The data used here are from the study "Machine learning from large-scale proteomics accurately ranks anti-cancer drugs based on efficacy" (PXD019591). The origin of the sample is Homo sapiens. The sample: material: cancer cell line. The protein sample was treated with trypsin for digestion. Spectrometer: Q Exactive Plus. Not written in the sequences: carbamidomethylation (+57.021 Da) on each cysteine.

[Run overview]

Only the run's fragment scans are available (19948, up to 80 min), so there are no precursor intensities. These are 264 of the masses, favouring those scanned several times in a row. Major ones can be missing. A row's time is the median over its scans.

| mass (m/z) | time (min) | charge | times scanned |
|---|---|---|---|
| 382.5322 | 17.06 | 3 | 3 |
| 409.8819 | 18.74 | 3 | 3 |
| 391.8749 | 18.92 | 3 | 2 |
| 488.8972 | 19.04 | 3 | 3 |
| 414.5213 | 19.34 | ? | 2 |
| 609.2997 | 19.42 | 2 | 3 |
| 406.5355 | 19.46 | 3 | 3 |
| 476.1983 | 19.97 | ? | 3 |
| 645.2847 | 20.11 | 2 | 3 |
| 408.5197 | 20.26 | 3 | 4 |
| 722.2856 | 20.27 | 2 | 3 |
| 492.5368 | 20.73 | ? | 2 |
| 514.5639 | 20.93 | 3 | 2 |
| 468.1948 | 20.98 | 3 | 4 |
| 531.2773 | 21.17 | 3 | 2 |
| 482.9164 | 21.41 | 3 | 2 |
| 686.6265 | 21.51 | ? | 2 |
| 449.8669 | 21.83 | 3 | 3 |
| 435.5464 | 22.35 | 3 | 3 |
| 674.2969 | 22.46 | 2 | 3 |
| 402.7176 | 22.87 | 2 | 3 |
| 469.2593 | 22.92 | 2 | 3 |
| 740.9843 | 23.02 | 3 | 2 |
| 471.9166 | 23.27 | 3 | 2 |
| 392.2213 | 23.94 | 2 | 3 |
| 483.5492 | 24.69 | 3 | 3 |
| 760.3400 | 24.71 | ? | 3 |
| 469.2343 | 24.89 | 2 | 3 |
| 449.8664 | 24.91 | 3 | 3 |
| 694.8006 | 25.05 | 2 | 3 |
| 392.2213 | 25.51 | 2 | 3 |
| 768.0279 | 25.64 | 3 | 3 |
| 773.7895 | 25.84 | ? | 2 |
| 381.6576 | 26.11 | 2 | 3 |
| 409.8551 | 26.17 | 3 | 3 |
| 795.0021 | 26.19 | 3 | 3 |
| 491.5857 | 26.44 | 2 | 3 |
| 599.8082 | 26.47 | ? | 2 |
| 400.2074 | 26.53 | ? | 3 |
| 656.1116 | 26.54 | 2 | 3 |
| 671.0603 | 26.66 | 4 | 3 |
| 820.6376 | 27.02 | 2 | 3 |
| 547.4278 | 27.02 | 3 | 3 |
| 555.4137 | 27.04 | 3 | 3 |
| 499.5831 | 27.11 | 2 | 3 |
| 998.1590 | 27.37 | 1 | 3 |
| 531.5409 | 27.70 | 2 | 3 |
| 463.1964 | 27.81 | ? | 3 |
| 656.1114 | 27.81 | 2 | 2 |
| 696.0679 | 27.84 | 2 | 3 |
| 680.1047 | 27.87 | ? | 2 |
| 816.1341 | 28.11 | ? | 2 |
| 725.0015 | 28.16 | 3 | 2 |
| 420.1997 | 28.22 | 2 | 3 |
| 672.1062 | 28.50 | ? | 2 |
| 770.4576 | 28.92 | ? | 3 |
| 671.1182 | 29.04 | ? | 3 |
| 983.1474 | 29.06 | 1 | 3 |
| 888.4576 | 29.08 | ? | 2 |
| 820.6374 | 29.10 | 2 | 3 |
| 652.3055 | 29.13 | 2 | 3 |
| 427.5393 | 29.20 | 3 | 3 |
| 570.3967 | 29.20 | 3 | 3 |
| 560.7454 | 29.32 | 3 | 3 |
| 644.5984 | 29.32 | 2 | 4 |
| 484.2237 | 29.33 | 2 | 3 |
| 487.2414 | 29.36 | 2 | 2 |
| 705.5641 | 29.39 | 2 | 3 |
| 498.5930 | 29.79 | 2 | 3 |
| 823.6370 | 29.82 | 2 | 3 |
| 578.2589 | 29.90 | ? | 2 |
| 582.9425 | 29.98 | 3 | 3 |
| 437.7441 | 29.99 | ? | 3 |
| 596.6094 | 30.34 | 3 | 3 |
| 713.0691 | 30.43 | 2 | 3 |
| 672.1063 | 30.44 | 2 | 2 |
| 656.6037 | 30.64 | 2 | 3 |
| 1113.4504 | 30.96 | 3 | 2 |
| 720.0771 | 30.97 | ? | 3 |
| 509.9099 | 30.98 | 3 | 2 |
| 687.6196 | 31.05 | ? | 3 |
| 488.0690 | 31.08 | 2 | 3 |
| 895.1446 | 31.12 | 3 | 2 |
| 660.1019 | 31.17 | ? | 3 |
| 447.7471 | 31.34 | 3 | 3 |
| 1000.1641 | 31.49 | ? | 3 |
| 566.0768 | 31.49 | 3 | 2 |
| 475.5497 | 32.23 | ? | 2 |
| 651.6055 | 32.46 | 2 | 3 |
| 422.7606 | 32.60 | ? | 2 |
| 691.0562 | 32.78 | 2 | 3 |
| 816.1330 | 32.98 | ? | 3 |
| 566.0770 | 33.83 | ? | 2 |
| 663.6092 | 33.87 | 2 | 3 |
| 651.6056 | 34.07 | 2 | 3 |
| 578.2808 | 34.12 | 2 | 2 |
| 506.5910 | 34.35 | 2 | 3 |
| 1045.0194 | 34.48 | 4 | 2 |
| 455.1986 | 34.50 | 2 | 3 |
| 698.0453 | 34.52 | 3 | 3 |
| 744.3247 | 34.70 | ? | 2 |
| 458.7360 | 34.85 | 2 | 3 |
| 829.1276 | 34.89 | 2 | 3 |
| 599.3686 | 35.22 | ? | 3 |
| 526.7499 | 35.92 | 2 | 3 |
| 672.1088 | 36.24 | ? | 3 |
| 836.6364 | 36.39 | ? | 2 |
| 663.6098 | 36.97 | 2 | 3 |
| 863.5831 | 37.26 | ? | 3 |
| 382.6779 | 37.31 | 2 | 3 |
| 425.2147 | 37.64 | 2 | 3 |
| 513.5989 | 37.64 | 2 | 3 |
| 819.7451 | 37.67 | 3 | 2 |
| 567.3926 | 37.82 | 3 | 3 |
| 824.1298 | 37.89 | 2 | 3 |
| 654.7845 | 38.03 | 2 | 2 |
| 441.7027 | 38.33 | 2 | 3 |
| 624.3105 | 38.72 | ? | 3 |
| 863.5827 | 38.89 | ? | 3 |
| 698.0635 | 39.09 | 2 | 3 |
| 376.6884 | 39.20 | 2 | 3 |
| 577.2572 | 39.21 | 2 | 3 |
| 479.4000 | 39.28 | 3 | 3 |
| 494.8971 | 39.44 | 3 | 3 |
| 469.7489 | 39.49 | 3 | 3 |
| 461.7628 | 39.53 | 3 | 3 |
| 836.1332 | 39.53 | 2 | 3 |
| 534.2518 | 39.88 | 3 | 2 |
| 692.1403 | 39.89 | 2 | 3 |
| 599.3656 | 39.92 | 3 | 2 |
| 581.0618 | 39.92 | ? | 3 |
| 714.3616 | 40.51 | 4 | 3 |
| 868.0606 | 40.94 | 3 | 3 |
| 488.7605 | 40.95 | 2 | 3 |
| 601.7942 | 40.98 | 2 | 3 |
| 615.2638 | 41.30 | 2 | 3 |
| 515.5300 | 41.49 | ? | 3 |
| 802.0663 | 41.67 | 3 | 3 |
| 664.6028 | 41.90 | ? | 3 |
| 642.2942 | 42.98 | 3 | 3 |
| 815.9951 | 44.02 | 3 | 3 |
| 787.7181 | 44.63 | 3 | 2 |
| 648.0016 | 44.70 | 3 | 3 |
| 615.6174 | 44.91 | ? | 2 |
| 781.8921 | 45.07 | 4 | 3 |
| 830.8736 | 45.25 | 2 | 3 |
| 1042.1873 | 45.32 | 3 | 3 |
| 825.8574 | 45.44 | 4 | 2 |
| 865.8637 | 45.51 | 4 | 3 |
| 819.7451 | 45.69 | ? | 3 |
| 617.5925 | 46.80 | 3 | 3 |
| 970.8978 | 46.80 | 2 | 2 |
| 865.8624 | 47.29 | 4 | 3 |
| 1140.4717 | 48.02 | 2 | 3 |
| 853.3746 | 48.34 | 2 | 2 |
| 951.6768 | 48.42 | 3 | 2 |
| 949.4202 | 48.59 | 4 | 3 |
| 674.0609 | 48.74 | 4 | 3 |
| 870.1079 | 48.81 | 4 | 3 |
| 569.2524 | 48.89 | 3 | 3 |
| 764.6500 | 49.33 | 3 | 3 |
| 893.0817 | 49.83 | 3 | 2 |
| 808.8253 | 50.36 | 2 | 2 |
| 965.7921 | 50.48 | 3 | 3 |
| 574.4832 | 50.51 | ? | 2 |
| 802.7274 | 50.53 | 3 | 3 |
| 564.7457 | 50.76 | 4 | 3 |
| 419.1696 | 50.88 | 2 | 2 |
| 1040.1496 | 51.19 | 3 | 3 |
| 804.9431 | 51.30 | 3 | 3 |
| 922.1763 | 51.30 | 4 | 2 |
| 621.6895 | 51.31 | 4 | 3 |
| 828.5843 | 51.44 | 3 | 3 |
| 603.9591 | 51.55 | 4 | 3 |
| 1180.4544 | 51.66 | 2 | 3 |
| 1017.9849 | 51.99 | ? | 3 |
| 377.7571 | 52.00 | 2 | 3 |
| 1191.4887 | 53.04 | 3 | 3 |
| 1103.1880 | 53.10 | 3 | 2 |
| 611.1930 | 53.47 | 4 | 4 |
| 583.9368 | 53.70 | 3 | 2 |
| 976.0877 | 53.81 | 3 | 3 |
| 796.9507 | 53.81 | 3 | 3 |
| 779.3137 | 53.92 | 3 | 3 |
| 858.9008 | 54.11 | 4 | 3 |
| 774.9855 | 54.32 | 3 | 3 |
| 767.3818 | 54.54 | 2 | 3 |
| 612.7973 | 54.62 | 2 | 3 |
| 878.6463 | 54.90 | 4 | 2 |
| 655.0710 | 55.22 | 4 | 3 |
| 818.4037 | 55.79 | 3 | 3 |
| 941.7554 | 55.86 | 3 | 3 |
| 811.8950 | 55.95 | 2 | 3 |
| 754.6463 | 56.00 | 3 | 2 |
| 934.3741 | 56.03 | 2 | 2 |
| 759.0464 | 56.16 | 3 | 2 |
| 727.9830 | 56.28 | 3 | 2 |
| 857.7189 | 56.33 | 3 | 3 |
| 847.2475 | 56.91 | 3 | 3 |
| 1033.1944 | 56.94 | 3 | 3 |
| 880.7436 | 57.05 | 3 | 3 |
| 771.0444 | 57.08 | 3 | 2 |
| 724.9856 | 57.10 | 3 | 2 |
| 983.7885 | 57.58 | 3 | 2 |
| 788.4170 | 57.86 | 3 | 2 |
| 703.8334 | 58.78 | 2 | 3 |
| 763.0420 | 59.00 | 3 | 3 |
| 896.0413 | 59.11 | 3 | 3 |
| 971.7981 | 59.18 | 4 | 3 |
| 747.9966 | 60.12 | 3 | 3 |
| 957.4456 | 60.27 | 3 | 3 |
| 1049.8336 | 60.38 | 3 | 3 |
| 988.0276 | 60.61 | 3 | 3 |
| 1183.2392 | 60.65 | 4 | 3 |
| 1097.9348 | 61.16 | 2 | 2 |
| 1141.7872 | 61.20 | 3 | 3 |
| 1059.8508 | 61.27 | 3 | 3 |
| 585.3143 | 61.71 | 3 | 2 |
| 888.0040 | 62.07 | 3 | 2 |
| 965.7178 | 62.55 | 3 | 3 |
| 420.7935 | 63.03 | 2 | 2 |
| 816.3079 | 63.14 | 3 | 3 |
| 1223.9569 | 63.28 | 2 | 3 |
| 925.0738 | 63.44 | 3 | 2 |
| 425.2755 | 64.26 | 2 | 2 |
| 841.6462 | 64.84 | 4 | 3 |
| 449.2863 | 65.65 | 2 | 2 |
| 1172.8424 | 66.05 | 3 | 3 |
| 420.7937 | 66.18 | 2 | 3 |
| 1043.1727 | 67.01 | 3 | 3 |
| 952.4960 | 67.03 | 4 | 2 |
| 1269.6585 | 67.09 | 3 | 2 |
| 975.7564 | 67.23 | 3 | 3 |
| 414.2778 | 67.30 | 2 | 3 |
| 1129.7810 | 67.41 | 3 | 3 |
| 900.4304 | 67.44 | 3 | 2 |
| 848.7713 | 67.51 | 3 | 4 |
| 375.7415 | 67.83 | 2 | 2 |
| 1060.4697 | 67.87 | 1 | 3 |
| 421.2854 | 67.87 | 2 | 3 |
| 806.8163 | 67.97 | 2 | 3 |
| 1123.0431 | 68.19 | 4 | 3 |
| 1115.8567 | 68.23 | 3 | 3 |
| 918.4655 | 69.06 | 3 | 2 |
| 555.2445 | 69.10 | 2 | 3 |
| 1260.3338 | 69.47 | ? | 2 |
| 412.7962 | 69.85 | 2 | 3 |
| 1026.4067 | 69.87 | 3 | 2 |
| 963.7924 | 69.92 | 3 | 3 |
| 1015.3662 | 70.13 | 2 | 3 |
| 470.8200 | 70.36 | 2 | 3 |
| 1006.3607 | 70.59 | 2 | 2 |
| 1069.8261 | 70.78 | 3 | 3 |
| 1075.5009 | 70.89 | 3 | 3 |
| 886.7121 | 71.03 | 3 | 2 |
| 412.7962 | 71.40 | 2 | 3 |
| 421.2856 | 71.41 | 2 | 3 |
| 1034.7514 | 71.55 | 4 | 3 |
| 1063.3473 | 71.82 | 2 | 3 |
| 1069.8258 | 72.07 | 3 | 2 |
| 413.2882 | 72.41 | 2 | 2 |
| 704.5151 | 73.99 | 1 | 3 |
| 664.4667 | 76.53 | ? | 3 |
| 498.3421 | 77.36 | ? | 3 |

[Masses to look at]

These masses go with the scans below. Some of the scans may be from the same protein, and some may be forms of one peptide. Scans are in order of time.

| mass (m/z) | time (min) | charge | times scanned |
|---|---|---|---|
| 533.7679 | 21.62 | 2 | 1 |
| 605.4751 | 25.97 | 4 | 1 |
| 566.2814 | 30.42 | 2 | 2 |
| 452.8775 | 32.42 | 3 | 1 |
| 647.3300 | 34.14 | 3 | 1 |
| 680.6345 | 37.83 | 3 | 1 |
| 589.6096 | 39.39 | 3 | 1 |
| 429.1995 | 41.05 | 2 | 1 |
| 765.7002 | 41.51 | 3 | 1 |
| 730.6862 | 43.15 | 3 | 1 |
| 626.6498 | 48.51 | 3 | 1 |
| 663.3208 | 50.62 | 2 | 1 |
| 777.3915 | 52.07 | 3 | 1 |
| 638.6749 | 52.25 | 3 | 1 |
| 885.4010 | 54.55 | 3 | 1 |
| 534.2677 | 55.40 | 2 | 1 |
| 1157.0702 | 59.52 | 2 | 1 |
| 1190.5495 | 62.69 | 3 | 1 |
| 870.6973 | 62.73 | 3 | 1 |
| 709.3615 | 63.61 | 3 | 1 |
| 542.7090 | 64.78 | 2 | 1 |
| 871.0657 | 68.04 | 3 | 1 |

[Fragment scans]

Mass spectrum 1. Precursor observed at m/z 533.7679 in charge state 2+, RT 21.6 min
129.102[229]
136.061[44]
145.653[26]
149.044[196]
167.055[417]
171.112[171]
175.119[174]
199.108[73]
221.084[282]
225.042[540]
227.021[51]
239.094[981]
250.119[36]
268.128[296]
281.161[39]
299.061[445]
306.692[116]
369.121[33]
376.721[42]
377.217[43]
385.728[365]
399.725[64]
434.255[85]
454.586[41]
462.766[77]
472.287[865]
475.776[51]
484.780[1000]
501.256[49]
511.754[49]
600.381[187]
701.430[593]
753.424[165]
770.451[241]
Best match: TPS[Phospho]TKPTVR
Confidence: 98%
Protein: Protein MTSS 2 (MTSS2, Q765P7)
Fragment matches: y1 175.12, y4 472.29, y5 600.38, y6 701.43, b2 199.11, y7-H3PO4 770.45, y7-H3PO4++ 385.73, y8-H3PO4++ 434.26, b3-H3PO4 268.13, a2 171.11, precursor-H3PO4++ 484.78

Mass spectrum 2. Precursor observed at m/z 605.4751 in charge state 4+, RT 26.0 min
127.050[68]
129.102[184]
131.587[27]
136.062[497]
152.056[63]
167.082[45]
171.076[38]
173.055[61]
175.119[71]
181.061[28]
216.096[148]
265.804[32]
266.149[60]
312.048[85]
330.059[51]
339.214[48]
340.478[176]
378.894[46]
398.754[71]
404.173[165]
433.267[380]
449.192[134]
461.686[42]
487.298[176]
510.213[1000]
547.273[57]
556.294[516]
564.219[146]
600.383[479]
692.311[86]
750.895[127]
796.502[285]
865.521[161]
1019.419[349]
Best match: GDACDHDDDNDGIPDDKDNCR
Confidence: 90%
Protein: Thrombospondin-1 (THBS1, P07996)
Fragment matches: y1 175.12, y3 449.19, y4 564.22, y5 692.31, y6++ 404.17, y7++ 461.69, y8 1019.42, y8++ 510.21, y8+++ 340.48, b2 173.06, a3 216.10

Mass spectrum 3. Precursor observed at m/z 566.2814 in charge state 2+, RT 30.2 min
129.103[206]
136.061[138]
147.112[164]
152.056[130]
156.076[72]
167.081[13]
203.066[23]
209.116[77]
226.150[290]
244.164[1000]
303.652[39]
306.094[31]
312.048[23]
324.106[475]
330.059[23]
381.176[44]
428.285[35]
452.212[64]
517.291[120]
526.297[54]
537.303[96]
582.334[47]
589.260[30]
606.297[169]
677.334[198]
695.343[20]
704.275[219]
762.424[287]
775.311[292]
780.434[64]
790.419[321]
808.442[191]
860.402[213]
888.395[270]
Best match: RS[Phospho]PPADAIPK
Confidence: 99%
Protein: Regulator of chromosome condensation (RCC1, P18754)
Fragment matches: y1 147.11, y2 244.16, y4 428.29, b2 324.11, b6 704.28, b7 775.31, b8 888.40, y1-H2O 129.10, b2-H2O 306.09, b6-H3PO4 606.30, b6-H3PO4++ 303.65, b7-H3PO4 677.33, b8-H3PO4 790.42, a8 860.40, precursor-H3PO4++ 517.29, internal PPAD 381.18, internal PPADA 452.21

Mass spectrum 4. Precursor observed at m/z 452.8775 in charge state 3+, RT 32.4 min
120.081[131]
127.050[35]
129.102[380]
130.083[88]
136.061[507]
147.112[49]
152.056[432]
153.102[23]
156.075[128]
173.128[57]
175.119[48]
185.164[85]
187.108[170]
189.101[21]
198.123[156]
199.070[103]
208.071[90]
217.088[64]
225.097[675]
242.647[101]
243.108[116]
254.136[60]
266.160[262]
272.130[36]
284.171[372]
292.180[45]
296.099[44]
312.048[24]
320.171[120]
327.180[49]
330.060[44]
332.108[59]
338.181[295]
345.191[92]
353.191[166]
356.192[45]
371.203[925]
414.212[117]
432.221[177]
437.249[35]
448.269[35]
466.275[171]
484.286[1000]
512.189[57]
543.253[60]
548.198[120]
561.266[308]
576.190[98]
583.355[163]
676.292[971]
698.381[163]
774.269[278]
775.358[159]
Best match: KS[Phospho]FSEDVISHK
Confidence: 98%
Protein: Dystonin (DST, Q03001)
Fragment matches: y1 147.11, y2 284.17, y3 371.20, y4 484.29, y4++ 242.65, y5 583.36, y5++ 292.18, y6 698.38, y7++ 414.21, b2 296.10, b6 774.27, y1-H2O 129.10, y2-H2O 266.16, y3-H2O 353.19, y4-H2O 466.28, b2-H3PO4 198.12, b3-H3PO4 345.19, b4-H3PO4 432.22, b4-H2O 512.19, b5-H3PO4 561.27, b6-H3PO4 676.29, b7-H3PO4 775.36, internal SH 225.10, internal ISH-H2O 320.17, internal SED 332.11, internal ISH 338.18, internal VISH 437.25, imm F 120.08

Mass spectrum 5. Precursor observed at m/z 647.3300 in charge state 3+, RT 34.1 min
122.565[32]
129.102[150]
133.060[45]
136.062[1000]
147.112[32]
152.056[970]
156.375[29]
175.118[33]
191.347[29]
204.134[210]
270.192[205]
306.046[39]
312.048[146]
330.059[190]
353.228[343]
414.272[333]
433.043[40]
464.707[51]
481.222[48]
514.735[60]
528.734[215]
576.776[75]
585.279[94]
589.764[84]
Best match: RLT[Phospho]PQHDQIQTQPLGK
Confidence: 99%
Protein: mRNA-decapping enzyme 1A (DCP1A, Q9NPI6)
Fragment matches: y1 147.11, y2 204.13, y4 414.27, b2 270.19, b7++ 464.71, b8++ 528.73, b9++ 585.28, y1-H2O 129.10, b3-H3PO4 353.23

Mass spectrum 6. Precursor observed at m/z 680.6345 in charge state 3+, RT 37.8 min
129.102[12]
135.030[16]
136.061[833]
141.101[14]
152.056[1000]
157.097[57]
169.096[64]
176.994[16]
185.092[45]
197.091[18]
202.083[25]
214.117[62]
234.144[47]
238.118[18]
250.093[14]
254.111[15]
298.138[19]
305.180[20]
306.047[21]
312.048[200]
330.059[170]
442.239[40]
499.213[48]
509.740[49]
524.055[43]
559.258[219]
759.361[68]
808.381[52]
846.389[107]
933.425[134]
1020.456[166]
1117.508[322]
Best match: VNSNS[Phospho]LDLPSSSDTTHASK
Confidence: 50%
Alternatives: VNS[Phospho]NSLDLPSSSDTTHASK (50%)
Same sequence; the site is what is uncertain.
Protein: Neuron navigator 1 (NAV1, Q8NEY1)
Fragment matches under the best match: y2 234.14, y3 305.18, y4 442.24, y7 759.36, y8 846.39, y9 933.43, y11 1117.51, y11++ 559.26, b2 214.12, y1-H2O 129.10, b2-NH3 197.09

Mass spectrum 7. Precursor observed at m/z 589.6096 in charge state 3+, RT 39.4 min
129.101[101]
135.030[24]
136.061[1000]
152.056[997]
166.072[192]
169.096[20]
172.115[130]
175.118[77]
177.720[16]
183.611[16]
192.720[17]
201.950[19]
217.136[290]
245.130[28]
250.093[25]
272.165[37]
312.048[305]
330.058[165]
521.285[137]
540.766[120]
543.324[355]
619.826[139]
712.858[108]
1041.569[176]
Best match: MLGET[Phospho]NPADSKPGTIR
Confidence: 90%
Protein: Nucleoside diphosphate kinase B (NME2, P22392) (or a close relative)
Fragment matches: y1 175.12, y5 543.32, y5++ 272.17, y10 1041.57, y10++ 521.29, b2 245.13, y12-H3PO4++ 619.83, y14-H3PO4++ 712.86, a2 217.14

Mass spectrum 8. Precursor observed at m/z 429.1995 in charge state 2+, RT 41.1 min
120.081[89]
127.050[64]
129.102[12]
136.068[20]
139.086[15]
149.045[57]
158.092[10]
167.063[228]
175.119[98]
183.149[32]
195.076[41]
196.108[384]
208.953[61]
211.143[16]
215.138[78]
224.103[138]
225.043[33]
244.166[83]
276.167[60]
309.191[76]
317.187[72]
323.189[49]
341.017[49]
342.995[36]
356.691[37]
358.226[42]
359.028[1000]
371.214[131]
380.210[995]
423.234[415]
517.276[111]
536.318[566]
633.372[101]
Best match: GS[Phospho]PLFTR
Confidence: 99%
Protein: RelA-associated inhibitor (PPP1R13L, Q8WUF5)
Fragment matches: y1 175.12, y2 276.17, y3 423.23, y4 536.32, y5 633.37, y5++ 317.19, y1-NH3 158.09, b2-H3PO4 127.05, b3-H3PO4 224.10, precursor-H3PO4++ 380.21, internal PL-CO 183.15, internal PL 211.14, imm F 120.08

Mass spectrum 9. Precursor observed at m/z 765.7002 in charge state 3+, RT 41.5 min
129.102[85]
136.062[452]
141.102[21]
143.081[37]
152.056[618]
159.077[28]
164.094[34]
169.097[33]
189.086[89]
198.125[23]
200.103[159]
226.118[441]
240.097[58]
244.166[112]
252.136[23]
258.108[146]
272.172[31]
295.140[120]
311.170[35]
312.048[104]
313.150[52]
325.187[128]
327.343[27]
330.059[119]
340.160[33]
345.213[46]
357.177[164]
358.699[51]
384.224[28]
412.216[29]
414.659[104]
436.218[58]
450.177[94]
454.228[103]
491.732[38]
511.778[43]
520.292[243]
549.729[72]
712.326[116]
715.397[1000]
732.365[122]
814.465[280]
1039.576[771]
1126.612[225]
Best match: STS[Phospho]VSSQAAQAASPQVPATTTPK
Confidence: 40%
Alternatives: STSVSS[Phospho]QAAQAASPQVPATTTPK (20%); STSVS[Phospho]SQAAQAASPQVPATTTPK (15%); S[Phospho]TSVSSQAAQAASPQVPATTTPK (10%)
Same sequence; the site is what is uncertain.
Protein: Dystonin (DST, Q03001)
Fragment matches under the best match: y2 244.17, y3 345.21, y7 715.40, y8 814.47, y10 1039.58, y10++ 520.29, y11 1126.61, b2 189.09, y1-H2O 129.10, y10-NH3++ 511.78, b3-H3PO4 258.11, b4-H3PO4 357.18, internal PA-CO 141.10, internal AA 143.08, internal AS 159.08, internal PA 169.10, internal PQ-CO 198.13, internal QA 200.10, internal PQ 226.12, internal SPQ-H2O 295.14, internal SPQ 313.15, internal PQV 325.19, internal SPQV 412.22

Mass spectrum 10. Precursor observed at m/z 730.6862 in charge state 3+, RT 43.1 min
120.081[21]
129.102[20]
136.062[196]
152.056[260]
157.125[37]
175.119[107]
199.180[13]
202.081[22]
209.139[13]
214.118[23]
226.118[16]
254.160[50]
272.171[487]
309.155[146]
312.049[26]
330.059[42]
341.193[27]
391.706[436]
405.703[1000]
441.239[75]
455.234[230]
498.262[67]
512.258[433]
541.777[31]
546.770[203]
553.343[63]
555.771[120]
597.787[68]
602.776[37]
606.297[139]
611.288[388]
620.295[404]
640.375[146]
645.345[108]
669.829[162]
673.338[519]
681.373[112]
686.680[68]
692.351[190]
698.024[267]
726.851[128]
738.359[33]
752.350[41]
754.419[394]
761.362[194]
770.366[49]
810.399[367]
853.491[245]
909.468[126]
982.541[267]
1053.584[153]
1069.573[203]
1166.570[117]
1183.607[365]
Best match: RPGQSFHVNSEVNSVLS[Phospho]PR
Confidence: 99%
Protein: Pumilio homolog 1 (PUM1, Q14671)
Fragment matches: y1 175.12, y2 272.17, y6 738.36, b2 254.16, b6 673.34, b7 810.40, b7++ 405.70, b8 909.47, b8++ 455.23, b9++ 512.26, b10++ 555.77, b11++ 620.30, b12++ 669.83, b13++ 726.85, b14++ 770.37, y3-H3PO4 341.19, y5-H3PO4 553.34, y6-H3PO4 640.38, y7-H3PO4 754.42, y8-H3PO4 853.49, y11-H3PO4 1183.61, b10-H2O++ 546.77, b11-H2O++ 611.29, b14-H2O++ 761.36, a6 645.35, precursor-H3PO4+++ 698.02, internal NS 202.08, internal VN 214.12, imm F 120.08

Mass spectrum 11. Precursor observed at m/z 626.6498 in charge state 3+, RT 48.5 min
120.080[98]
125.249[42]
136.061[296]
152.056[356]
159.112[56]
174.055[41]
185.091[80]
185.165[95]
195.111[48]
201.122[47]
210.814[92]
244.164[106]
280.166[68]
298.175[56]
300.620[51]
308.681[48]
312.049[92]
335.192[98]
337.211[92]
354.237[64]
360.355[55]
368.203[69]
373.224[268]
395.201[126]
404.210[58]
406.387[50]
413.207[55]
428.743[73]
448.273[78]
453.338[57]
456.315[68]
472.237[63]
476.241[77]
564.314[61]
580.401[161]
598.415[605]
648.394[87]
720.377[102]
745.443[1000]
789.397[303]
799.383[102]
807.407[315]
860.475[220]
Best match: GGPRPVS[Phospho]SSIDPSLLSTK
Confidence: 40%
Alternatives: GGPRPVSS[Phospho]SIDPSLLSTK (35%); GGPRPVSSS[Phospho]IDPSLLSTK (15%)
Same sequence; the site is what is uncertain.
Protein: Neuron navigator 1 (NAV1, Q8NEY1)
Fragment matches under the best match: y3 335.19, y4 448.27, y6 648.39, y7 745.44, y7++ 373.22, y8 860.48, b4 368.20, b8-H3PO4 720.38, b9-H3PO4 807.41, b9-H3PO4++ 404.21, internal PSL-H2O 280.17, internal PSL 298.18

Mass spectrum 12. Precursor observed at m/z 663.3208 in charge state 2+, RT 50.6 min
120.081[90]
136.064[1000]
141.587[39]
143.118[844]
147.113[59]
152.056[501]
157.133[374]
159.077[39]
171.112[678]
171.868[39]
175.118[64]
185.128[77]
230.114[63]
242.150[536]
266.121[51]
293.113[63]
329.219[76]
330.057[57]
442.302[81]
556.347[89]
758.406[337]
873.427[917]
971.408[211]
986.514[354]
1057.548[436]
Best match: AVALDSDNIS[Phospho]LK
Confidence: 98%
Protein: Neuron navigator 1 (NAV1, Q8NEY1)
Fragment matches: y1 147.11, y8 971.41, b2 171.11, b3 242.15, y3-H3PO4 329.22, y4-H3PO4 442.30, y5-H3PO4 556.35, y7-H3PO4 758.41, y8-H3PO4 873.43, y9-H3PO4 986.51, y10-H3PO4 1057.55, a2 143.12, internal AL-CO 157.13, internal AL 185.13

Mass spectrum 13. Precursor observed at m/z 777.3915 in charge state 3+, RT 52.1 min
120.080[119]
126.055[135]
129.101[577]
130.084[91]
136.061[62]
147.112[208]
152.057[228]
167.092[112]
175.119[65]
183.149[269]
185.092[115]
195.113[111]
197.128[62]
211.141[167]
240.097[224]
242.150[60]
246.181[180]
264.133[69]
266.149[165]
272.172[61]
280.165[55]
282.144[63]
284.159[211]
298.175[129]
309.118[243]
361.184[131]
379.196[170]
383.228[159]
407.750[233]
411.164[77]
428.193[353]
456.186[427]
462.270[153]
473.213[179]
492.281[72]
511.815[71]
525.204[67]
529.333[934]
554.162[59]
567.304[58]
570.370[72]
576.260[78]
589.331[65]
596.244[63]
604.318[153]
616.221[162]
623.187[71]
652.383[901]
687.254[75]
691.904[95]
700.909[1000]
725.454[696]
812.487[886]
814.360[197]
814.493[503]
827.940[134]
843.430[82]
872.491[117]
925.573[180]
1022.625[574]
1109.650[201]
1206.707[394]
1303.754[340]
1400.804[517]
Best match: QQS[Phospho]FCAKPPPSPLSPVPSVVK
Confidence: 99%
Protein: Ras-associated and pleckstrin homology domains-containing protein 1 (RAPH1, Q70E73)
Fragment matches: y1 147.11, y2 246.18, y5 529.33, y7 725.45, y8 812.49, y9 925.57, y10 1022.63, y10++ 511.82, y11 1109.65, y12 1206.71, y13 1303.75, y13++ 652.38, y14 1400.80, y14++ 700.91, y1-H2O 129.10, y1-NH3 130.08, y14-H2O++ 691.90, b2-NH3 240.10, b4-H3PO4 473.21, b4-NH3 554.16, internal PS 185.09, internal PP 195.11, internal PV 197.13, internal PPS-H2O 264.13, internal SPV-H2O 266.15, internal SPL-H2O 280.17, internal PPS 282.14, internal SPV 284.16, internal SPL 298.18, internal PPPS 379.20, internal VPSV 383.23, internal PPSPL 492.28, internal PPPSPL 589.33, imm F 120.08

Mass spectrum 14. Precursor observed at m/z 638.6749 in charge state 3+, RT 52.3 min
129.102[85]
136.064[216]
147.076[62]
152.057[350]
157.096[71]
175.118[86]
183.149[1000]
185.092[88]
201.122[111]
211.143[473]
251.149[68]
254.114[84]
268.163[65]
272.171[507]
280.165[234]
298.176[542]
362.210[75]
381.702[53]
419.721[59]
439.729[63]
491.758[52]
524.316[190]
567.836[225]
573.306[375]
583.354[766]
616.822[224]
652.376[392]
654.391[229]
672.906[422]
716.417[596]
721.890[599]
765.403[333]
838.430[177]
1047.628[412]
Best match: SSPLSPLSPGIKS[Phospho]PTIPR
Confidence: 99%
Protein: CTTNBP2 N-terminal-like protein (CTTNBP2NL, Q9P2B4)
Fragment matches: y1 175.12, y2 272.17, y5 583.35, y7++ 439.73, y10++ 573.31, y11++ 616.82, y13++ 721.89, y14++ 765.40, y6-H3PO4 652.38, y10-H3PO4 1047.63, y10-H3PO4++ 524.32, y11-H3PO4++ 567.84, y13-H3PO4++ 672.91, y14-H3PO4++ 716.42, b3-H2O 254.11, a2 147.08, internal SP-CO 157.10, internal PL-CO 183.15, internal SP 185.09, internal LS 201.12, internal PL 211.14, internal PGI 268.16, internal SPL-H2O 280.17, internal SPL 298.18

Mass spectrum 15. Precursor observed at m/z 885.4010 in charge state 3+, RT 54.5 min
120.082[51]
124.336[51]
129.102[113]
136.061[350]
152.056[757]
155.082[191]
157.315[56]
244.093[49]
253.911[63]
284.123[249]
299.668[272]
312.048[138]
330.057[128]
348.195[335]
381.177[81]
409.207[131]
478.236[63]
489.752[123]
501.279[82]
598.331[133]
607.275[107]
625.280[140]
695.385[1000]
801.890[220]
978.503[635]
Best match: S[Phospho]LLDTSEPEPPVDSEPGEPPPASAR
Confidence: 30%
Alternatives: SLLDTS[Phospho]EPEPPVDSEPGEPPPASAR (20%); SLLDT[Phospho]SEPEPPVDSEPGEPPPASAR (10%)
Same sequence; the site is what is uncertain.
Protein: RNA-binding protein FXR2 (FXR2, P51116), if the peptide is right
Fragment matches under the best match: y5 501.28, y6 598.33, y6++ 299.67, y7 695.39, y7++ 348.20, y10 978.50, y10++ 489.75, y16++ 801.89, internal PG 155.08, internal EPG 284.12, internal PGEP 381.18, internal PPVD 409.21, internal PPVDSE 625.28

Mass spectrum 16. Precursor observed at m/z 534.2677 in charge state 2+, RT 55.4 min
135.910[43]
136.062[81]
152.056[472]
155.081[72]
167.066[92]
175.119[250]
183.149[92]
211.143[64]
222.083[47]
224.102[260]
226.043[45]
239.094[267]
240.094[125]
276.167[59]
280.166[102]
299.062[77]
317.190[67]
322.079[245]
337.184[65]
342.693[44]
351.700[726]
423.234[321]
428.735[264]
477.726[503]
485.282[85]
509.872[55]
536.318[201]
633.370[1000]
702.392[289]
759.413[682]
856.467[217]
Against scan 8, the neutral mass is about 210.14 Da heavier. Shared peaks include that scan's y1, y2, y3, y4, y5 and y5++.
Best match: LPGS[Phospho]PLFTR
Confidence: 99%
Protein: RelA-associated inhibitor (PPP1R13L, Q8WUF5)
Fragment matches: y1 175.12, y2 276.17, y3 423.23, y4 536.32, y5 633.37, y5++ 317.19, y8++ 477.73, b2 211.14, y6-H3PO4 702.39, y6-H3PO4++ 351.70, y7-H3PO4 759.41, y8-H3PO4 856.47, y8-H3PO4++ 428.74, b4-H3PO4 337.18, a2 183.15, precursor-H3PO4++ 485.28, internal PG 155.08, internal PGS[Phospho] 322.08

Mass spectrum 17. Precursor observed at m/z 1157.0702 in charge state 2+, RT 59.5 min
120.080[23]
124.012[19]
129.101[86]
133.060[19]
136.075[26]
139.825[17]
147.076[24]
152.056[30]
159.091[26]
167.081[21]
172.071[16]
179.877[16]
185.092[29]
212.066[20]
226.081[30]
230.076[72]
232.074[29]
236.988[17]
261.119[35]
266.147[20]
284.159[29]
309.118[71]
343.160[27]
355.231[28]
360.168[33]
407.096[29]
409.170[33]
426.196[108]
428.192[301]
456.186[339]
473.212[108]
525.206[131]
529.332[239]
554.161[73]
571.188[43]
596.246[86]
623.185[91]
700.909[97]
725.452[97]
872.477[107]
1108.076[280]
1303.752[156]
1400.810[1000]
Against scan 13, the neutral mass is about 17.03 Da lighter. Recurring here: scan 13's y5, y7, y13, y14 and y14++.
Best match: [Gln->pyro-Glu]-QQS[Phospho]FCAKPPPSPLSPVPSVVK
Confidence: 90%
Protein: Ras-associated and pleckstrin homology domains-containing protein 1 (RAPH1, Q70E73)
Fragment matches: y5 529.33, y7 725.45, y13 1303.75, y14 1400.81, y14++ 700.91, b3 407.10, b4 554.16, y1-H2O 129.10, b3-H3PO4 309.12, b4-H3PO4 456.19, precursor-H3PO4++ 1108.08, internal PS-H2O 167.08, internal PS 185.09, internal CA 232.07, internal SPV-H2O 266.15, internal SPV 284.16, internal CAK 360.17, imm F 120.08

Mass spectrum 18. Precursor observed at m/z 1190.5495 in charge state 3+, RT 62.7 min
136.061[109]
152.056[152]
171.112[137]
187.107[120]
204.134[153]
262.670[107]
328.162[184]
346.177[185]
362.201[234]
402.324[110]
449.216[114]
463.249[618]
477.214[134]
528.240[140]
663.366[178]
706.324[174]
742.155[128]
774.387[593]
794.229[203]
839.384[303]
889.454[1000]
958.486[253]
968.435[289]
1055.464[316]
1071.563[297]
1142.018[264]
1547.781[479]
Best match: GISEDSHLESLQDVGQSAAPTFMIS[Phospho]PETVTGTGK
Confidence: 90%
Protein: Microtubule-associated protein 4 (MAP4, P27816)
Fragment matches: y2 204.13, y4 362.20, y5 463.25, y7 663.37, y9 889.45, b2 171.11, b8 839.38, b9 968.44, b10 1055.46, b10++ 528.24, b13++ 706.32, y2-NH3 187.11, y8-H2O 774.39, y10-H3PO4 958.49, y11-H3PO4 1071.56, y15-H3PO4 1547.78, internal PTF-H2O 328.16, internal PTF 346.18, internal PTFM 477.21

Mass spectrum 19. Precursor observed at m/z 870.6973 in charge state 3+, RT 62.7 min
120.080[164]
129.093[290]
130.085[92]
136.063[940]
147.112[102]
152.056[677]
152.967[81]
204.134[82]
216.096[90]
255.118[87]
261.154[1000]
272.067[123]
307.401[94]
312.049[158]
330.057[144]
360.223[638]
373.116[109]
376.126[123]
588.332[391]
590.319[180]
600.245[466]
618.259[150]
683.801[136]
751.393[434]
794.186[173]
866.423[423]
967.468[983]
Best match: ECTNILEGDES[Phospho]DSLTDYDIVGGK
Confidence: 45%
Alternatives: ECTNILEGDESDS[Phospho]LTDYDIVGGK (40%)
Same sequence; the site is what is uncertain.
Protein: Dystonin (DST, Q03001)
Fragment matches under the best match: y1 147.11, y2 204.13, y3 261.15, y4 360.22, y6 588.33, y7 751.39, y8 866.42, y9 967.47, b5 618.26, y1-NH3 130.09, b2-H2O 272.07, b3-H2O 373.12, b5-H2O 600.25, internal TN 216.10, internal CTN 376.13

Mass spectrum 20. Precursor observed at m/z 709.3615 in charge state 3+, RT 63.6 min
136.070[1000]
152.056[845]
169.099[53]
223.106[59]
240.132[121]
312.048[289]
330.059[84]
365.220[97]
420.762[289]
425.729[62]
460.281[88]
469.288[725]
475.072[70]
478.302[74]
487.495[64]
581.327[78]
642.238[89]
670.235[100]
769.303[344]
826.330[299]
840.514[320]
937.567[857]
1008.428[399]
Best match: RTS[Phospho]NMVGLSYPPAVIEALK
Confidence: 60%
Alternatives: RT[Phospho]SNMVGLSYPPAVIEALK (30%)
Same sequence; the site is what is uncertain.
Protein: Dual specificity calcium/calmodulin-dependent 3',5'-cyclic nucleotide phosphodiesterase 1C (PDE1C, Q14123)
Fragment matches under the best match: y8 840.51, y8++ 420.76, y9 937.57, y9++ 469.29, b5 670.24, b6 769.30, b7 826.33, b9-H2O 1008.43, a5 642.24, internal PPAV 365.22, internal PPAVI 478.30, internal PAVIEA 581.33

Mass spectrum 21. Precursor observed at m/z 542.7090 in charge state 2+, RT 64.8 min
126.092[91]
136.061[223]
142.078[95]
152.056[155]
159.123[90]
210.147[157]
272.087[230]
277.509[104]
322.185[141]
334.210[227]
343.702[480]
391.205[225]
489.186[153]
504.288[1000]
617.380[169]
Best match: S[Phospho]DSLLS[Phospho]FR
Confidence: 60%
Alternatives: SDS[Phospho]LLS[Phospho]FR (35%)
Same sequence; the site is what is uncertain.
Protein: Cdc42 effector protein 1 (CDC42EP1, Q00587)
Fragment matches under the best match: y2 322.19, y3 489.19, y3-H3PO4 391.21, y4-H3PO4 504.29, y5-H3PO4 617.38, b3-H3PO4 272.09

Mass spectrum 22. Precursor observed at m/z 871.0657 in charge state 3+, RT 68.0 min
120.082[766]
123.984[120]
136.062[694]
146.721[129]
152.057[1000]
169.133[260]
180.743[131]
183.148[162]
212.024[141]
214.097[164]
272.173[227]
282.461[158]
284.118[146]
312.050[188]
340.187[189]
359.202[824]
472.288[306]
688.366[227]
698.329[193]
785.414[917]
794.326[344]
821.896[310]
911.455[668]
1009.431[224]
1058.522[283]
Best match: EGDPVSLSTPLETEFGS[Phospho]PSELSPR
Confidence: 90%
Protein: Telomerase Cajal body protein 1 (WRAP53, Q9BUR4)
Fragment matches: y2 272.17, y3 359.20, y4 472.29, y6 688.37, y7 785.41, y9 1009.43, b7 698.33, y9-H3PO4 911.46, y10-H3PO4 1058.52, internal PLE 340.19, imm F 120.08

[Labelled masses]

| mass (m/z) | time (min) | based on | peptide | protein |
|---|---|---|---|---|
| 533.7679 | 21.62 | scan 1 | TPS[Phospho]TKPTVR | MTSS2 |
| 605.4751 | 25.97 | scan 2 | GDACDHDDDNDGIPDDKDNCR | THBS1 |
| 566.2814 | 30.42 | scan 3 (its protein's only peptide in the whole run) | RS[Phospho]PPADAIPK | RCC1 (rests on one peptide) |
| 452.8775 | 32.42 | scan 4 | KS[Phospho]FSEDVISHK | DST |
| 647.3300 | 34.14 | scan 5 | RLT[Phospho]PQHDQIQTQPLGK | DCP1A |
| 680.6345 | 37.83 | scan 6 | VNSNS[Phospho]LDLPSSSDTTHASK (site uncertain) | NAV1 |
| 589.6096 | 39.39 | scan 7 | MLGET[Phospho]NPADSKPGTIR | NME2 (or a close relative) |
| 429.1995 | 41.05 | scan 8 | GS[Phospho]PLFTR | PPP1R13L |
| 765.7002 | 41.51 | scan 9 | STS[Phospho]VSSQAAQAASPQVPATTTPK (site uncertain) | DST |
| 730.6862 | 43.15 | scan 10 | RPGQSFHVNSEVNSVLS[Phospho]PR | PUM1 |
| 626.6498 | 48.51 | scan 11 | GGPRPVS[Phospho]SSIDPSLLSTK (site uncertain) | NAV1 |
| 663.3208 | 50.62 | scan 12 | AVALDSDNIS[Phospho]LK | NAV1 |
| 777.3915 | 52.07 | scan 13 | QQS[Phospho]FCAKPPPSPLSPVPSVVK | RAPH1 |
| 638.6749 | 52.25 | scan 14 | SSPLSPLSPGIKS[Phospho]PTIPR | CTTNBP2NL |
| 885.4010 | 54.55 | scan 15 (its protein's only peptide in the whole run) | S[Phospho]LLDTSEPEPPVDSEPGEPPPASAR (only a guess) | FXR2, if the peptide is right (rests on one peptide) |
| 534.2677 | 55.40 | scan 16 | LPGS[Phospho]PLFTR | PPP1R13L |
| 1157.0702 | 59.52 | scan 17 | [Gln->pyro-Glu]-QQS[Phospho]FCAKPPPSPLSPVPSVVK | RAPH1 |
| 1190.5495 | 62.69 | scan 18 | GISEDSHLESLQDVGQSAAPTFMIS[Phospho]PETVTGTGK | MAP4 |
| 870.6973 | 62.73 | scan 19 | ECTNILEGDES[Phospho]DSLTDYDIVGGK (site uncertain) | DST |
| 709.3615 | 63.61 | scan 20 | RTS[Phospho]NMVGLSYPPAVIEALK (site uncertain) | PDE1C |
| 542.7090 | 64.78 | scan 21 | S[Phospho]DSLLS[Phospho]FR (site uncertain) | CDC42EP1 |
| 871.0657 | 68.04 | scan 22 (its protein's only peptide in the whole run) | EGDPVSLSTPLETEFGS[Phospho]PSELSPR | WRAP53 (rests on one peptide) |

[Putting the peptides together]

- Scans 4, 9 and 19: 3 peptides of Dystonin (DST, Q03001). These scans cover residues 2517-2539, 3967-3977 and 7420-7442 of its 7570 residues.
- Scans 6, 11 and 12: 3 peptides of Neuron navigator 1 (NAV1, Q8NEY1). These scans cover residues 689-706, 745-756 and 804-822 of its 1877 residues.
- Scans 8 and 16: 2 peptides of RelA-associated inhibitor (PPP1R13L, Q8WUF5). These scans cover residues 392-400 of its 828 residues.